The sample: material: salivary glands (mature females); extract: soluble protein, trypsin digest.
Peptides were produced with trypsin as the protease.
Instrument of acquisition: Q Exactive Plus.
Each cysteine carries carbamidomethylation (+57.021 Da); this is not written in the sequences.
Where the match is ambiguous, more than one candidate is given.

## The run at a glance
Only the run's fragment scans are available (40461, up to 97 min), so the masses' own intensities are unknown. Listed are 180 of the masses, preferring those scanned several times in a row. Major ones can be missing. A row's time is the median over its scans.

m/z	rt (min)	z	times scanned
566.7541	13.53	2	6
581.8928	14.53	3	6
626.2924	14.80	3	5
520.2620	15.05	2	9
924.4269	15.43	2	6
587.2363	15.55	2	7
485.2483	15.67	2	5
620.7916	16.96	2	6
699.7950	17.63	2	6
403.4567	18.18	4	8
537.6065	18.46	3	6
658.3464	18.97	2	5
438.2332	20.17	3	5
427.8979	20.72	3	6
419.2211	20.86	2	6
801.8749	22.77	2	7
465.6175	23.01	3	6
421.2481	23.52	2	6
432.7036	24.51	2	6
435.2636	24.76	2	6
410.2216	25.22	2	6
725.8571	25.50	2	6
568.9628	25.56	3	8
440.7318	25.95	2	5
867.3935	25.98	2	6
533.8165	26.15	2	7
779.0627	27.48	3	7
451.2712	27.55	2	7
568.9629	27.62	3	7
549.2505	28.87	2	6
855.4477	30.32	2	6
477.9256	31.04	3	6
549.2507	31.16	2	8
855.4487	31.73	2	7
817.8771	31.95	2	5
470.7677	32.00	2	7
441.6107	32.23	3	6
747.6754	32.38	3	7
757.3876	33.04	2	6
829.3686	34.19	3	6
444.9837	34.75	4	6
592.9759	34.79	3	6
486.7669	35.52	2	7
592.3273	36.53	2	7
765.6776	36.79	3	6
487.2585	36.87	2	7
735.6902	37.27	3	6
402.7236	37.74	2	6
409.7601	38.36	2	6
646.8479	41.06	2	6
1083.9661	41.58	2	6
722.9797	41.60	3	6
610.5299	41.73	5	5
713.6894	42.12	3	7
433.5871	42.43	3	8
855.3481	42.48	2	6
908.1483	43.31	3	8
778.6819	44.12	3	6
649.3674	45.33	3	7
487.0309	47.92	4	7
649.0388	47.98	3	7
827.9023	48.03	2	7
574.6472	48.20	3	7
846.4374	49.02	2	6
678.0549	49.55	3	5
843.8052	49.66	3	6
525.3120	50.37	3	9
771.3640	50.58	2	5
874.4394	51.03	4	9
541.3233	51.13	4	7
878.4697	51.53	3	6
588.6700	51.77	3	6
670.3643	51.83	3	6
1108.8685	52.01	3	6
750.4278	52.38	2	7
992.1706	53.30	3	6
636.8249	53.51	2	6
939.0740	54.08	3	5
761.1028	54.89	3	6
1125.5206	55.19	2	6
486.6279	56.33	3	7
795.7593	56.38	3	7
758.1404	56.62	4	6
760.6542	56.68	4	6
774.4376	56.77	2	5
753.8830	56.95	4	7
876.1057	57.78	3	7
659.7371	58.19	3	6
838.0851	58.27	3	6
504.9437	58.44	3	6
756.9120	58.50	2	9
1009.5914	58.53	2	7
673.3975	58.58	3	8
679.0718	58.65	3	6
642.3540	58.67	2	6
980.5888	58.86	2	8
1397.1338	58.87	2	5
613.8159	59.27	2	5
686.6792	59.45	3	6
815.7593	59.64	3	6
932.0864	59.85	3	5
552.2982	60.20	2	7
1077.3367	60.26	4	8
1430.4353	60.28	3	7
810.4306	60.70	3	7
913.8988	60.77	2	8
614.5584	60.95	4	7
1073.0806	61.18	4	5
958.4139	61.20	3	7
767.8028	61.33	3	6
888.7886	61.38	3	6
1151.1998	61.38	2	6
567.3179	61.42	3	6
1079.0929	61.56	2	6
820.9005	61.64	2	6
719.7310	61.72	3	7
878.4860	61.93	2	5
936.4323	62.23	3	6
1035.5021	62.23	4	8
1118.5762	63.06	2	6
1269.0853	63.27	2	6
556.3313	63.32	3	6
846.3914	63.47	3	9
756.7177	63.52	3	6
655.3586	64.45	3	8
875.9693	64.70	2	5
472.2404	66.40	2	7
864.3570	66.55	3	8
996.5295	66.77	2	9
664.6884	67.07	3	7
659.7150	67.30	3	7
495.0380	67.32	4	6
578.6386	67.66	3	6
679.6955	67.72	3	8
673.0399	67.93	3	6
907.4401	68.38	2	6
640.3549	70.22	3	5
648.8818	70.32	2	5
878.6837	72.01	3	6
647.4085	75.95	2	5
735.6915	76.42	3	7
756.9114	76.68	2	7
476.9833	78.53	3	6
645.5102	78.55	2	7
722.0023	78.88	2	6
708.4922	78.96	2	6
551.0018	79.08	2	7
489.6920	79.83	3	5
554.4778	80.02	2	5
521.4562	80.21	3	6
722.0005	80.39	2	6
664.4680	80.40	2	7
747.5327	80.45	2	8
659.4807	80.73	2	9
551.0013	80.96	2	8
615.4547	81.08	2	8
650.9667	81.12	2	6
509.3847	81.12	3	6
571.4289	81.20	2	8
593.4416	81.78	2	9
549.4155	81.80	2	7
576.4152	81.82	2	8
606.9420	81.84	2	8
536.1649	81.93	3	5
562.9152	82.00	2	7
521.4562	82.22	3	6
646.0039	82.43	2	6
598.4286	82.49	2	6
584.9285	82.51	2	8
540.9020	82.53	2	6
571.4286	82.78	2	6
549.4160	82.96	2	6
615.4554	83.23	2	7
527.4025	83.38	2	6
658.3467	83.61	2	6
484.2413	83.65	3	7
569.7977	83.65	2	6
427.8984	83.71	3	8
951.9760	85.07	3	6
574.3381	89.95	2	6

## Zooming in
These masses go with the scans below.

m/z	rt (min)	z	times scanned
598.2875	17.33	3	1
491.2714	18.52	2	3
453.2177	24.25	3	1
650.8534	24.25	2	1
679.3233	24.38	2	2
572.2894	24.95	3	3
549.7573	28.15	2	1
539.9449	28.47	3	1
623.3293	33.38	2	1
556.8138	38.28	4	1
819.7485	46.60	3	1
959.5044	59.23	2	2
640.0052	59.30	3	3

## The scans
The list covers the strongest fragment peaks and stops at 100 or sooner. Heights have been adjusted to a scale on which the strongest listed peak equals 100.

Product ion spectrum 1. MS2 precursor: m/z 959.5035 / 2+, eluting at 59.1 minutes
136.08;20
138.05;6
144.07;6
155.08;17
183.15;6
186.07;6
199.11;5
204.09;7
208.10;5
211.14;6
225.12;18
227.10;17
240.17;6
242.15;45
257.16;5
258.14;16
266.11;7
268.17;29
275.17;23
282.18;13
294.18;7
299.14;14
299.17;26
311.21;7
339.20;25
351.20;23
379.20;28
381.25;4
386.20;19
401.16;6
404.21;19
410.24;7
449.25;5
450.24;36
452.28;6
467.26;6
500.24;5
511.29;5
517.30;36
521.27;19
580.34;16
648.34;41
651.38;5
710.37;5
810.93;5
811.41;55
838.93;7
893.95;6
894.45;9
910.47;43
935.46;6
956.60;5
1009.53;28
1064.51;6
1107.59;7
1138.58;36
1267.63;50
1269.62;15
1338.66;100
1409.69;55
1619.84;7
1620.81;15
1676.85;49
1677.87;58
Suggested sequence: LQGPLAAEEVVFM(ox)LEQK (prob. 99%)
Peak identities: 1338.66: y11 | 1677.87: y15 M+1 | 811.41: y6 | 1409.69: y12 | 1267.63: y10 | 1676.85: y15 | 242.15: b2 | 910.47: y7 | 1138.58: y9 | 517.30: y4 | 268.17: int. GPL | 1009.53: y8 | 379.20: b4-NH3 | 299.17: b3 | 339.20: int. GPLA | 275.17: y2 | 404.21: y3 | 386.20: y3-H2O | 225.12: b2-NH3 | 155.08: int. GP | 258.14: y2-NH3 | 580.34: b6 | 282.18: int. PLA | 894.45: y16-NH3(2+) | 838.93: y15(2+) | 1107.59: b11 | 1619.84: y14 | 893.95: y16-H2O(2+) | 183.15: int. PL-CO | 401.16: int. AAEE | 211.14: int. PL | 257.16: y2-H2O | 651.38: b7

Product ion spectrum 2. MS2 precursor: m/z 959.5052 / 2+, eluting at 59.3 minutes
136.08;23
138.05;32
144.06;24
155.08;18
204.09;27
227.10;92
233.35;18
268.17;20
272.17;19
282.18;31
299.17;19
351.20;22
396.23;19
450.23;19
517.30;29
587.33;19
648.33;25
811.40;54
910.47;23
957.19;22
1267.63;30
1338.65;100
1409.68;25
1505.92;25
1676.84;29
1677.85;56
Same precursor as scan 1 and at about the same time. Shared peaks include that scan's b3, y4, y6, y7, y10, y11, y12 and y15.
Suggested sequence: LQGPLAAEEVVFM(ox)LEQK (prob. 99%)
Peak identities: 1338.65: y11 | 1677.85: y15 M+1 | 811.40: y6 | 282.18: int. PLA | 1267.63: y10 | 517.30: y4 | 1676.84: y15 | 1409.68: y12 | 910.47: y7 | 268.17: int. GPL | 299.17: b3 | 396.23: b4

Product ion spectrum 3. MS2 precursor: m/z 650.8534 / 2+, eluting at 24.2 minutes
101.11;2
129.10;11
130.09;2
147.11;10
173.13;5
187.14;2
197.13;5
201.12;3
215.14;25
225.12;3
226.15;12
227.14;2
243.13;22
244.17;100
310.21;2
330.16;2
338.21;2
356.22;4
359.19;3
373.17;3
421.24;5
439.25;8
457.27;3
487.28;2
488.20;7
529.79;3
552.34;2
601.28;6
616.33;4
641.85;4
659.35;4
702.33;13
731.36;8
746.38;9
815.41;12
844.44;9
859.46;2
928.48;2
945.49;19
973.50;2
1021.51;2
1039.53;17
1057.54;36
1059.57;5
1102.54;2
Suggested sequence: ELLTLDEKDPK (prob. 98%)
Peak identities: 244.17: y2 | 1057.54: b9 | 215.14: a2 | 243.13: b2 | 945.49: y8 | 1039.53: b9-H2O | 226.15: y2-H2O | 129.10: y1-H2O | 147.11: y1 | 844.44: y7 | 731.36: y6 | 439.25: b4-H2O | 488.20: int. DEKD | 641.85: prec-H2O(2+) | 356.22: b3 | 616.33: y5 | 529.79: y9(2+) | 225.12: b2-H2O | 373.17: int. DEK | 457.27: b4 | 359.19: y3 | 338.21: b3-H2O | 330.16: int. TLD | 552.34: b5-H2O | 487.28: y4 | 130.09: y1-NH3 | 101.11: K immonium | 227.14: y2-NH3

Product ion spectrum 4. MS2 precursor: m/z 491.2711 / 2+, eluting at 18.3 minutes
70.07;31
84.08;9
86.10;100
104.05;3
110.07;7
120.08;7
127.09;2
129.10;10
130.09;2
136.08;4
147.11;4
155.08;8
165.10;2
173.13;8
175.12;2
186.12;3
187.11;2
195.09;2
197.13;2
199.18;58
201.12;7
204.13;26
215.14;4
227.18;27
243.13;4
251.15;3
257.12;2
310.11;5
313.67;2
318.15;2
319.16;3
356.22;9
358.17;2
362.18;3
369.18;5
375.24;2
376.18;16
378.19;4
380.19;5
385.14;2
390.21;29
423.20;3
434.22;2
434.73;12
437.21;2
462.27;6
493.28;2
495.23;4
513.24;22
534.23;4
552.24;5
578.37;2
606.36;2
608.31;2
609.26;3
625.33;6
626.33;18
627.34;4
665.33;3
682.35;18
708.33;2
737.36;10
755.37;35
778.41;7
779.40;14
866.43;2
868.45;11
Suggested sequence: LLELHGDGK (prob. 99%)
Peak identities: 86.10: L/I immonium | 199.18: a2 | 755.37: y7 | 227.18: b2 | 204.13: y2 | 513.24: y5 | 626.33: y6 | 376.18: y4 | 434.73: y8(2+) | 868.45: y8 | 129.10: y1-H2O | 737.36: y7-H2O | 356.22: b3 | 84.08: K-NH3 immonium | 778.41: b7 | 110.07: H immonium | 369.18: y7-H2O(2+) | 310.11: int. HGD | 380.19: int. ELH | 147.11: y1 | 243.13: int. LE | 215.14: int. LE-CO | 378.19: y7(2+) | 495.23: y5-H2O | 423.20: int. LHGD | 319.16: y3 | 186.12: y2-H2O | 251.15: int. LH | 362.18: int. ELH-H2O | 608.31: y6-H2O | 130.09: y1-NH3 | 578.37: a5 | 313.67: y6(2+) | 606.36: b5 | 493.28: int. LELH | 437.21: int. ELHG | 187.11: y2-NH3 | 257.12: y5(2+) | 195.09: int. HG | 358.17: y4-H2O

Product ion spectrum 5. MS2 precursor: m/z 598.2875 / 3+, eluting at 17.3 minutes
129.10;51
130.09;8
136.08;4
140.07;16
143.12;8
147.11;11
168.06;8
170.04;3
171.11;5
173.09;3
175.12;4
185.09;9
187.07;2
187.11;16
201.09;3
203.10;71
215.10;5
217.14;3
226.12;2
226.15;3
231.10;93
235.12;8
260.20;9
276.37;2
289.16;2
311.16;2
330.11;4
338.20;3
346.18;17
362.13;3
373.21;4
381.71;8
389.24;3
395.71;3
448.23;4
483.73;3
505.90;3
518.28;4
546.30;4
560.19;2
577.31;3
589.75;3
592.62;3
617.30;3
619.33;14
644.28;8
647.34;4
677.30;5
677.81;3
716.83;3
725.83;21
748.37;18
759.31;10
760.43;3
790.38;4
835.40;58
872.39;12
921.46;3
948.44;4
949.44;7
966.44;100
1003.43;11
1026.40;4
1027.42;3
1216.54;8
Suggested sequence: DVKPHNVMIDHDNMK (prob. 99%)
Peak identities: 129.10: y1-H2O | 725.83: y12(2+) | 346.18: b6(2+) | 187.11: a2 | 872.39: y7 | 1003.43: y8 | 147.11: y1 | 759.31: y6 | 1216.54: y10 | 644.28: y5 | 130.09: y1-NH3 | 215.10: b2 | 677.30: y11(2+) | 448.23: int. PHNV | 716.83: y12-H2O(2+) | 395.71: b7(2+) | 577.31: b5 | 921.46: b8 | 289.16: b5(2+)
Likely also present: TEMSETEEIK (2+, m/z 598.77): 231.10: b2 | 260.20: y2 | 362.13: b3 | 389.24: y3 | 518.28: y4 | 619.33: y5 | 748.37: y6 | 835.40: y7 | 966.44: y8

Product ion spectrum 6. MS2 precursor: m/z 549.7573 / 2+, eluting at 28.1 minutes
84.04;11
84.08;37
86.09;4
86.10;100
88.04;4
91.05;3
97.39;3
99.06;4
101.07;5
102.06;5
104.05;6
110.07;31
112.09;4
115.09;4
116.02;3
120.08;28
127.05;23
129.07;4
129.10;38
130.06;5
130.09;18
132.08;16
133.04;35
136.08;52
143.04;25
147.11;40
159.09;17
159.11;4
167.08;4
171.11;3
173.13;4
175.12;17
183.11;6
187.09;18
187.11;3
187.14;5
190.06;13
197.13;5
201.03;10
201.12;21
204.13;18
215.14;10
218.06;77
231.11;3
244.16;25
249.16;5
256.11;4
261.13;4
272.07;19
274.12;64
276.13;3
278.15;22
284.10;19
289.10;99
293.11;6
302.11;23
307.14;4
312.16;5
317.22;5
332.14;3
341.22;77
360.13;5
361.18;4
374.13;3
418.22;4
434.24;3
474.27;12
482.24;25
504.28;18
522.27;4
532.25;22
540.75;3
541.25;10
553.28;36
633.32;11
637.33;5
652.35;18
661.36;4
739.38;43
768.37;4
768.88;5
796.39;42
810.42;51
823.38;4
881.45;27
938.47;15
Suggested sequence: CGAASVAGFMK (prob. 99%)
Peak identities: 289.10: b3 | 218.06: b2 | 810.42: y8 | 739.38: y7 | 147.11: y1 | 129.10: y1-H2O | 84.08: K-NH3 immonium | 553.28: y5 | 133.04: a1 | 120.08: F immonium | 881.45: y9 | 482.24: y4 | 278.15: y2 | 130.09: y1-NH3 | 652.35: y6 | 938.47: y10 | 190.06: a2 | 541.25: prec-NH3(2+) | 104.05: M immonium | 360.13: b4 | 261.13: y2-NH3 | 361.18: y7-H2O(2+) | 540.75: prec-H2O(2+) | 332.14: a4 | 276.13: int. AGF
Likely also present: DWYEYPPK (2+, m/z 549.25): 244.16: y2 | 302.11: b2 | 341.22: y3 | 504.28: y4 | 633.32: y5 | 796.39: y6

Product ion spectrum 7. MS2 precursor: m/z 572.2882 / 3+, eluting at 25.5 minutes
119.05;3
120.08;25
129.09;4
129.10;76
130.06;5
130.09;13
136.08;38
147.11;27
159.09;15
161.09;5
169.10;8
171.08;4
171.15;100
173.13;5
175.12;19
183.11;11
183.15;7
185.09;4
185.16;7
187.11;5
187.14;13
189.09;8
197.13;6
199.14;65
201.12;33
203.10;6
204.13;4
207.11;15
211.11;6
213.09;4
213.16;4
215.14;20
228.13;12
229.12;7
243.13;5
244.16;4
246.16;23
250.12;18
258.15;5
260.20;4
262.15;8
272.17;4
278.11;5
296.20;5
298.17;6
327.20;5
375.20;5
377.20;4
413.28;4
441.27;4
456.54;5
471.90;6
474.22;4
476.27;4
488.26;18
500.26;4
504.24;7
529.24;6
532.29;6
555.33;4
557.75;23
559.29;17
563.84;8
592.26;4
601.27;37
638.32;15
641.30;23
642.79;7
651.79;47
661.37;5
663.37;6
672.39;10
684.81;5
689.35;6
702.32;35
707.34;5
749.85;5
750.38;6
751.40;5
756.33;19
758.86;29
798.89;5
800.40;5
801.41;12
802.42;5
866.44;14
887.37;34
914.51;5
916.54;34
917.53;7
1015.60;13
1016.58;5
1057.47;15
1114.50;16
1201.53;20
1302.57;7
Suggested sequence: VVLTTSGGIMDHEEAR (prob. 99%)
Peak identities: 171.15: a2 | 199.14: b2 | 651.79: y12(2+) | 601.27: y11(2+) | 702.32: y13(2+) | 887.37: y7 | 758.86: y14(2+) | 557.75: y10(2+) | 641.30: y5 | 246.16: y2 | 1201.53: y11 | 215.14: int. LT | 756.33: y6 | 175.12: y1 | 1114.50: y10 | 1057.47: y9 | 187.14: int. LT-CO | 228.13: int. GGI | 189.09: int. TS | 504.24: y4 | 185.16: int. VL-CO | 1302.57: y12 | 642.79: y12-H2O(2+) | 529.24: y9(2+) | 197.13: int. LT-H2O | 203.10: int. TT | 161.09: int. TS-CO | 749.85: y14-H2O(2+) | 375.20: y3 | 592.26: y11-H2O(2+) | 213.16: int. VL | 413.28: b4 | 185.09: int. TT-H2O | 171.08: int. TS-H2O

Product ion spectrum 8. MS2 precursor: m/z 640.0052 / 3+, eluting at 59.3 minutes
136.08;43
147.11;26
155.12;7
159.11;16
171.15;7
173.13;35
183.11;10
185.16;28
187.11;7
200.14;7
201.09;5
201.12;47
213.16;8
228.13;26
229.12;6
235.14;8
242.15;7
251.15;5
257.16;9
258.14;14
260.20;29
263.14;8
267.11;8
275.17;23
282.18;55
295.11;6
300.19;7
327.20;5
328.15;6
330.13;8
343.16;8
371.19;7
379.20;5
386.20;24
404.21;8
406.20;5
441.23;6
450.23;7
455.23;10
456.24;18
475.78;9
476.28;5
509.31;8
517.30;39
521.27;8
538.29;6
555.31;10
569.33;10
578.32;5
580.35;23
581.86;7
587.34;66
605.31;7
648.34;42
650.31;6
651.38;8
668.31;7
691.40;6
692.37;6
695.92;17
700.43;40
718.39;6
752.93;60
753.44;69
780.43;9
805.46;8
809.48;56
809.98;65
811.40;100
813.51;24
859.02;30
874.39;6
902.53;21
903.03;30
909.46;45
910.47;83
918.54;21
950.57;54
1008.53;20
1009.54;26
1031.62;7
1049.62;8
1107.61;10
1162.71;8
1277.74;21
The same neutral mass as scan 1, at another charge and at about the same time. Recurring here: scan 1's b7, b11, y2, y3, y4, y6, y7 and y8.
Suggested sequence: LQGPLAAEEVVFM(ox)LEQK (prob. 99%)
Peak identities: 811.40: y6 | 910.47: y7 | 282.18: int. PLA | 909.46: b9 | 517.30: y4 | 1009.54: y8 | 147.11: y1 | 386.20: y3-H2O | 275.17: y2 | 580.35: b6 | 1008.53: b10 | 258.14: y2-NH3 | 1107.61: b11 | 257.16: y2-H2O | 780.43: b8 | 651.38: b7 | 404.21: y3 | 509.31: b5 | 330.13: int. AEE | 242.15: b2 | 371.19: int. LEQ | 379.20: b4-NH3 | 406.20: y6(2+)

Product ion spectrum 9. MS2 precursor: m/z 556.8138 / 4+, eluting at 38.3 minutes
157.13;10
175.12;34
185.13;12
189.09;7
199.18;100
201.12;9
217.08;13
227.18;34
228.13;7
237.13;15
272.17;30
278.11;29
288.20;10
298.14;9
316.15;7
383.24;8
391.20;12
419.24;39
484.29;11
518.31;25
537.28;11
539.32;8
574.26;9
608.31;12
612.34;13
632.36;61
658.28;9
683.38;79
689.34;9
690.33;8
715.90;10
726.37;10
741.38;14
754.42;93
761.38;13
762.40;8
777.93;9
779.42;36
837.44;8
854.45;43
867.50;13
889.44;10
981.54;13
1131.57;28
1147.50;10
Suggested sequence: IISEVKPAEIYNLAAQTHVK (prob. 90%)
Peak identities: 199.18: a2 | 754.42: y7 | 683.38: y6 | 227.18: b2 | 612.34: y5 | 981.54: y9 | 867.50: y8 | 391.20: int. IYN | 484.29: y4 | 298.14: int. PAE | 383.24: y3 | 316.15: int. SEV

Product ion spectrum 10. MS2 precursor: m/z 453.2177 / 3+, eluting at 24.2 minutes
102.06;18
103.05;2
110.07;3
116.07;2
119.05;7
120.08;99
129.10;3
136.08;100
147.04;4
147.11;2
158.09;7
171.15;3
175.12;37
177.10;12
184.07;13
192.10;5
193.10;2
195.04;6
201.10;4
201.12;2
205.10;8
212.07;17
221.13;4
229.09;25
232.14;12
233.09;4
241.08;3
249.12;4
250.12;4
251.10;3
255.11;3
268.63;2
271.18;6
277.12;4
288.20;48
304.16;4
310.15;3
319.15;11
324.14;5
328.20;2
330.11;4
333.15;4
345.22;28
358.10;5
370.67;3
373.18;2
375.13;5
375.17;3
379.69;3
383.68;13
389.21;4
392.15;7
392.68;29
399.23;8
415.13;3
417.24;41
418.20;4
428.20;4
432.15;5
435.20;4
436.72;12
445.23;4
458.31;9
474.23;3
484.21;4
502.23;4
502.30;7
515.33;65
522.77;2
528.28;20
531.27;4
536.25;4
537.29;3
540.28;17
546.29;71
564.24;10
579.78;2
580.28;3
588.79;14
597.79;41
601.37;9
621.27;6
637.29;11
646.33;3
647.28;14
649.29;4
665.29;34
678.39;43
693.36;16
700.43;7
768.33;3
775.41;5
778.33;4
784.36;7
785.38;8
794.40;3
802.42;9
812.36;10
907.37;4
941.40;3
Suggested sequence: YDRETFEELR (prob. 99%)
Peak identities: 136.08: Y immonium | 120.08: F immonium | 546.29: y4 | 288.20: y2 | 417.24: y3 | 597.79: y9(2+) | 175.12: y1 | 665.29: b5 | 528.28: y4-H2O | 102.06: E immonium | 540.28: y8(2+) | 693.36: y5 | 588.79: y9-H2O(2+) | 647.28: b5-H2O | 637.29: a5 | 564.24: b4 | 812.36: b6 | 399.23: y3-H2O | 158.09: y1-NH3 | 784.36: a6 | 271.18: y2-NH3 | 324.14: b5-H2O(2+) | 502.23: int. DRET | 249.12: int. TF | 435.20: b3 | 536.25: a4 | 333.15: b5(2+) | 531.27: y8-H2O(2+) | 221.13: int. TF-CO | 277.12: int. FE | 251.10: a2 | 941.40: b7 | 794.40: y6

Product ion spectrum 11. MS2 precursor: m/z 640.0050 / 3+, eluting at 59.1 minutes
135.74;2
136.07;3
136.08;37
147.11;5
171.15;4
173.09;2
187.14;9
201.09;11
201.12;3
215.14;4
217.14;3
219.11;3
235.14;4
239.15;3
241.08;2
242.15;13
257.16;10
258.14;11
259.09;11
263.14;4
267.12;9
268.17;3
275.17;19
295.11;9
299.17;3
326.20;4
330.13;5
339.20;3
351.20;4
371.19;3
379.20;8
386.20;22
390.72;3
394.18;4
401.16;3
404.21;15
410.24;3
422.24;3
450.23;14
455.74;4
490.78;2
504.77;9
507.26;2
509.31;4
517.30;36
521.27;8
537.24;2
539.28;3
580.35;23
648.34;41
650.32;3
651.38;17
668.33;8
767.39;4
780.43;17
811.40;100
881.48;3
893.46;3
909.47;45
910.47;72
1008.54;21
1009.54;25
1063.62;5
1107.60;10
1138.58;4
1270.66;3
Same precursor as scan 8 and at about the same time. The peaks in common include scan 8's b11, y1, y2, y3, y4, y6, y7 and y8.
Suggested sequence: LQGPLAAEEVVFM(ox)LEQK (prob. 99%)
Peak identities: 811.40: y6 | 910.47: y7 | 909.47: b9 | 517.30: y4 | 1009.54: y8 | 580.35: b6 | 386.20: y3-H2O | 1008.54: b10 | 275.17: y2 | 780.43: b8 | 651.38: b7 | 404.21: y3 | 242.15: b2 | 258.14: y2-NH3 | 259.09: int. EE | 201.09: int. AE | 1107.60: b11 | 257.16: y2-H2O | 295.11: int. FM(ox) | 267.12: int. FM(ox)-CO | 379.20: b4-NH3 | 330.13: int. AEE | 147.11: y1 | 509.31: b5 | 394.18: int. VFM(ox) | 1138.58: y9 | 455.74: y7(2+) | 371.19: int. LEQ | 268.17: int. GPL | 339.20: int. GPLA | 299.17: b3 | 401.16: int. AAEE | 537.24: int. FM(ox)LE | 507.26: int. VFM(ox)L | 241.08: int. EE-H2O | 173.09: int. AE-CO

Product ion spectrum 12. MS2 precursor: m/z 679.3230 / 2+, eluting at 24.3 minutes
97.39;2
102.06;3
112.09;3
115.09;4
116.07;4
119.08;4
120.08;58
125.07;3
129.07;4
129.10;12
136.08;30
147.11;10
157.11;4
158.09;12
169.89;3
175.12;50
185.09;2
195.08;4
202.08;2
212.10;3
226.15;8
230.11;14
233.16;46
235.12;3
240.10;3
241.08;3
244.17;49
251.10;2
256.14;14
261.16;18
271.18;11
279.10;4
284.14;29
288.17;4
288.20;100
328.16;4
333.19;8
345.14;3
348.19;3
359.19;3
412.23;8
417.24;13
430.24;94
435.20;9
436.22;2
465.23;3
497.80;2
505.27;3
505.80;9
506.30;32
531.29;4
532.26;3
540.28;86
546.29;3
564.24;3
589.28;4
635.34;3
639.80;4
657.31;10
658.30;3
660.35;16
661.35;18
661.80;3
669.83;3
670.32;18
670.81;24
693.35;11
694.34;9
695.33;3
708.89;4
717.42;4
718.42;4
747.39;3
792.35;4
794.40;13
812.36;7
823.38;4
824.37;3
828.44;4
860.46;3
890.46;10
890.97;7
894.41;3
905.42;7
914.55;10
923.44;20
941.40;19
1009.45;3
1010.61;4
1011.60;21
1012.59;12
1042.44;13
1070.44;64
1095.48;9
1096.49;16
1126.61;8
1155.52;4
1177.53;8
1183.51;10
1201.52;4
Same neutral mass as scan 10, at another charge and at about the same time. The peaks in common include scan 10's b7, y1, y2, y3, y4, y5, y6 and y8(2+).
Suggested sequence: YDRETFEELR (prob. 99%)
Peak identities: 288.20: y2 | 540.28: y8(2+) | 1070.44: b8 | 120.08: F immonium | 175.12: y1 | 136.08: Y immonium | 670.81: prec-NH3(2+) | 923.44: y7 | 941.40: b7 | 670.32: prec-H2O(2+) | 417.24: y3 | 794.40: y6 | 1042.44: a8 | 158.09: y1-NH3 | 271.18: y2-NH3 | 693.35: y5 | 1183.51: b9 | 435.20: b3 | 812.36: b6 | 279.10: b2 | 157.11: y1-H2O | 589.28: y9-NH3(2+) | 564.24: b4 | 102.06: E immonium | 546.29: y4 | 112.09: R-NH3 immonium | 251.10: a2

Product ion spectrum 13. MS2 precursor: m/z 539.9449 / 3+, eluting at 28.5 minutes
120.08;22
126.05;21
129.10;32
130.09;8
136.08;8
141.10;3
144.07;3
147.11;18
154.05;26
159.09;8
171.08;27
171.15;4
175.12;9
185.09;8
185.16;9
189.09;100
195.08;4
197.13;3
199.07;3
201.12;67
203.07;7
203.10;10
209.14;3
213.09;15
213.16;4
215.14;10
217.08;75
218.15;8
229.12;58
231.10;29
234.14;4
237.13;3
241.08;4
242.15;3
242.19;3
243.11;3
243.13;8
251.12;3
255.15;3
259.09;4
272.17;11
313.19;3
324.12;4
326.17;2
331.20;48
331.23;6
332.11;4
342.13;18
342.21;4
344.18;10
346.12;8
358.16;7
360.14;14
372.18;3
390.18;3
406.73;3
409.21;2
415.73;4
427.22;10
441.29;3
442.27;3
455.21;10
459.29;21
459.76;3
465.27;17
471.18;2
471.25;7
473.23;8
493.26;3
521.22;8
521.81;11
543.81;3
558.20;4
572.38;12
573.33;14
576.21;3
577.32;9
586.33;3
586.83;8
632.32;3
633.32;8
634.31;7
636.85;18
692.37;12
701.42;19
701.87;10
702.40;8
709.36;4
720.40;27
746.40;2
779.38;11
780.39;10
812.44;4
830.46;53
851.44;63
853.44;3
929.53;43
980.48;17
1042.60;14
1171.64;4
Suggested sequence: no reliable match

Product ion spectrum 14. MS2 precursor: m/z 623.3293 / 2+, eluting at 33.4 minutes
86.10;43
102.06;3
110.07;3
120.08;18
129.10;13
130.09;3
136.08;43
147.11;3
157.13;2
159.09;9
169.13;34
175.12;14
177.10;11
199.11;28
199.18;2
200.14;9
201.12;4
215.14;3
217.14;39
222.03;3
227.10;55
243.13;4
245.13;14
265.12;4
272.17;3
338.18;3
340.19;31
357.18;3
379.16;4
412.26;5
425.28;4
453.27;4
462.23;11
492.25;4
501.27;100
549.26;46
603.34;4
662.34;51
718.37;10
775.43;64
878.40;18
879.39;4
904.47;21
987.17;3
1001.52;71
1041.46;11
Suggested sequence: LMPEIISSAER (prob. 99%)
Peak identities: 501.27: y9(2+) | 1001.52: y9 | 775.43: y7 | 227.10: int. PE | 662.34: y6 | 549.26: y5 | 86.10: L/I immonium | 217.14: a2 | 340.19: int. PEI | 199.11: int. PE-CO | 904.47: y8 | 245.13: b2 | 175.12: y1 | 462.23: y4 | 201.12: int. IS | 453.27: int. PEII | 243.13: int. EI | 215.14: int. EI-CO | 102.06: E immonium

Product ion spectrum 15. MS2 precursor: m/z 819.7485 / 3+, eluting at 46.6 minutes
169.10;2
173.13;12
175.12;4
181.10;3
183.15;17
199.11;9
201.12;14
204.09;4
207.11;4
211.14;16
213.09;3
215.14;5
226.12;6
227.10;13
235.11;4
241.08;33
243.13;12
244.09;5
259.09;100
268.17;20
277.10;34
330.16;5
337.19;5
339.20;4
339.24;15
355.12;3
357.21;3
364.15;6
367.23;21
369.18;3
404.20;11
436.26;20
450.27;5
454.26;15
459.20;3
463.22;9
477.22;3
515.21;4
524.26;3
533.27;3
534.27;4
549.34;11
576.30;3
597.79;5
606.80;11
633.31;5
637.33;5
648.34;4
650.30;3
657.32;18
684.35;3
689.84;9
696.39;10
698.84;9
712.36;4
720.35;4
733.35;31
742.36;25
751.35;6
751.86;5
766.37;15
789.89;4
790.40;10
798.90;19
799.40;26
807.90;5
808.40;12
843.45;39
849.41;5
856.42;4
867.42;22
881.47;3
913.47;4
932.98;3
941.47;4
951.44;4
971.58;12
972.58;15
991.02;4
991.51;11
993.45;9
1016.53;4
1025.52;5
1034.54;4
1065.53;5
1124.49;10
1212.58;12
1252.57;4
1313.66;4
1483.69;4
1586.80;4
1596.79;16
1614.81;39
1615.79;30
Suggested sequence: KHEELETPTFTTSIPIGVSIEE (prob. 99%)
Peak identities: 259.09: y2-H2O | 843.45: y8 | 1614.81: b14 | 277.10: y2 | 799.40: b14-NH3(2+) | 742.36: b13-H2O(2+) | 867.42: b7 | 367.23: int. PIGV | 268.17: int. PIG | 798.90: b14-H2O(2+) | 657.32: b11(2+) | 183.15: int. IP-CO | 1596.79: b14-H2O | 211.14: int. IP | 454.26: int. PIGVS | 766.37: b6 | 201.12: int. SI | 243.13: int. EL | 1212.58: b10 | 173.13: int. SI-CO | 606.80: b10(2+) | 199.11: int. TP | 698.84: b12-H2O(2+) | 751.35: b13(2+) | 807.90: b14(2+) | 1025.52: b19-H2O(2+) | 849.41: b7-H2O | 330.16: int. SIE | 597.79: b10-H2O(2+) | 637.33: b5 | 215.14: int. EL-CO | 1065.53: b9 | 633.31: y6 | 991.02: b18(2+) | 941.47: b17(2+) | 1313.66: b11 | 1483.69: b13-H2O | 1034.54: b19(2+) | 1586.80: a14 | 856.42: b15(2+) | 932.98: b17-NH3(2+) | 533.27: b9(2+) | 459.20: y4-H2O | 477.22: y4 | 357.21: int. IGVS | 524.26: b9-H2O(2+) | 181.10: int. TP-H2O

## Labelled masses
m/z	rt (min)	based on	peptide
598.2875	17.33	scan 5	DVKPHNVMIDHDNMK
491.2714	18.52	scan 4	LLELHGDGK
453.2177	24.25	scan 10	YDRETFEELR
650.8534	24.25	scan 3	ELLTLDEKDPK
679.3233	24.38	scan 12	YDRETFEELR
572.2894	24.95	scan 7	VVLTTSGGIMDHEEAR
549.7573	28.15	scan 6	CGAASVAGFMK
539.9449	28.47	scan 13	not assigned
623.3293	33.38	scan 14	LMPEIISSAER
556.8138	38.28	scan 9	IISEVKPAEIYNLAAQTHVK
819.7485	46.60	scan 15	KHEELETPTFTTSIPIGVSIEE
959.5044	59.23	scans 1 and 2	LQGPLAAEEVVFM(ox)LEQK
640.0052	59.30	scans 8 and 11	LQGPLAAEEVVFM(ox)LEQK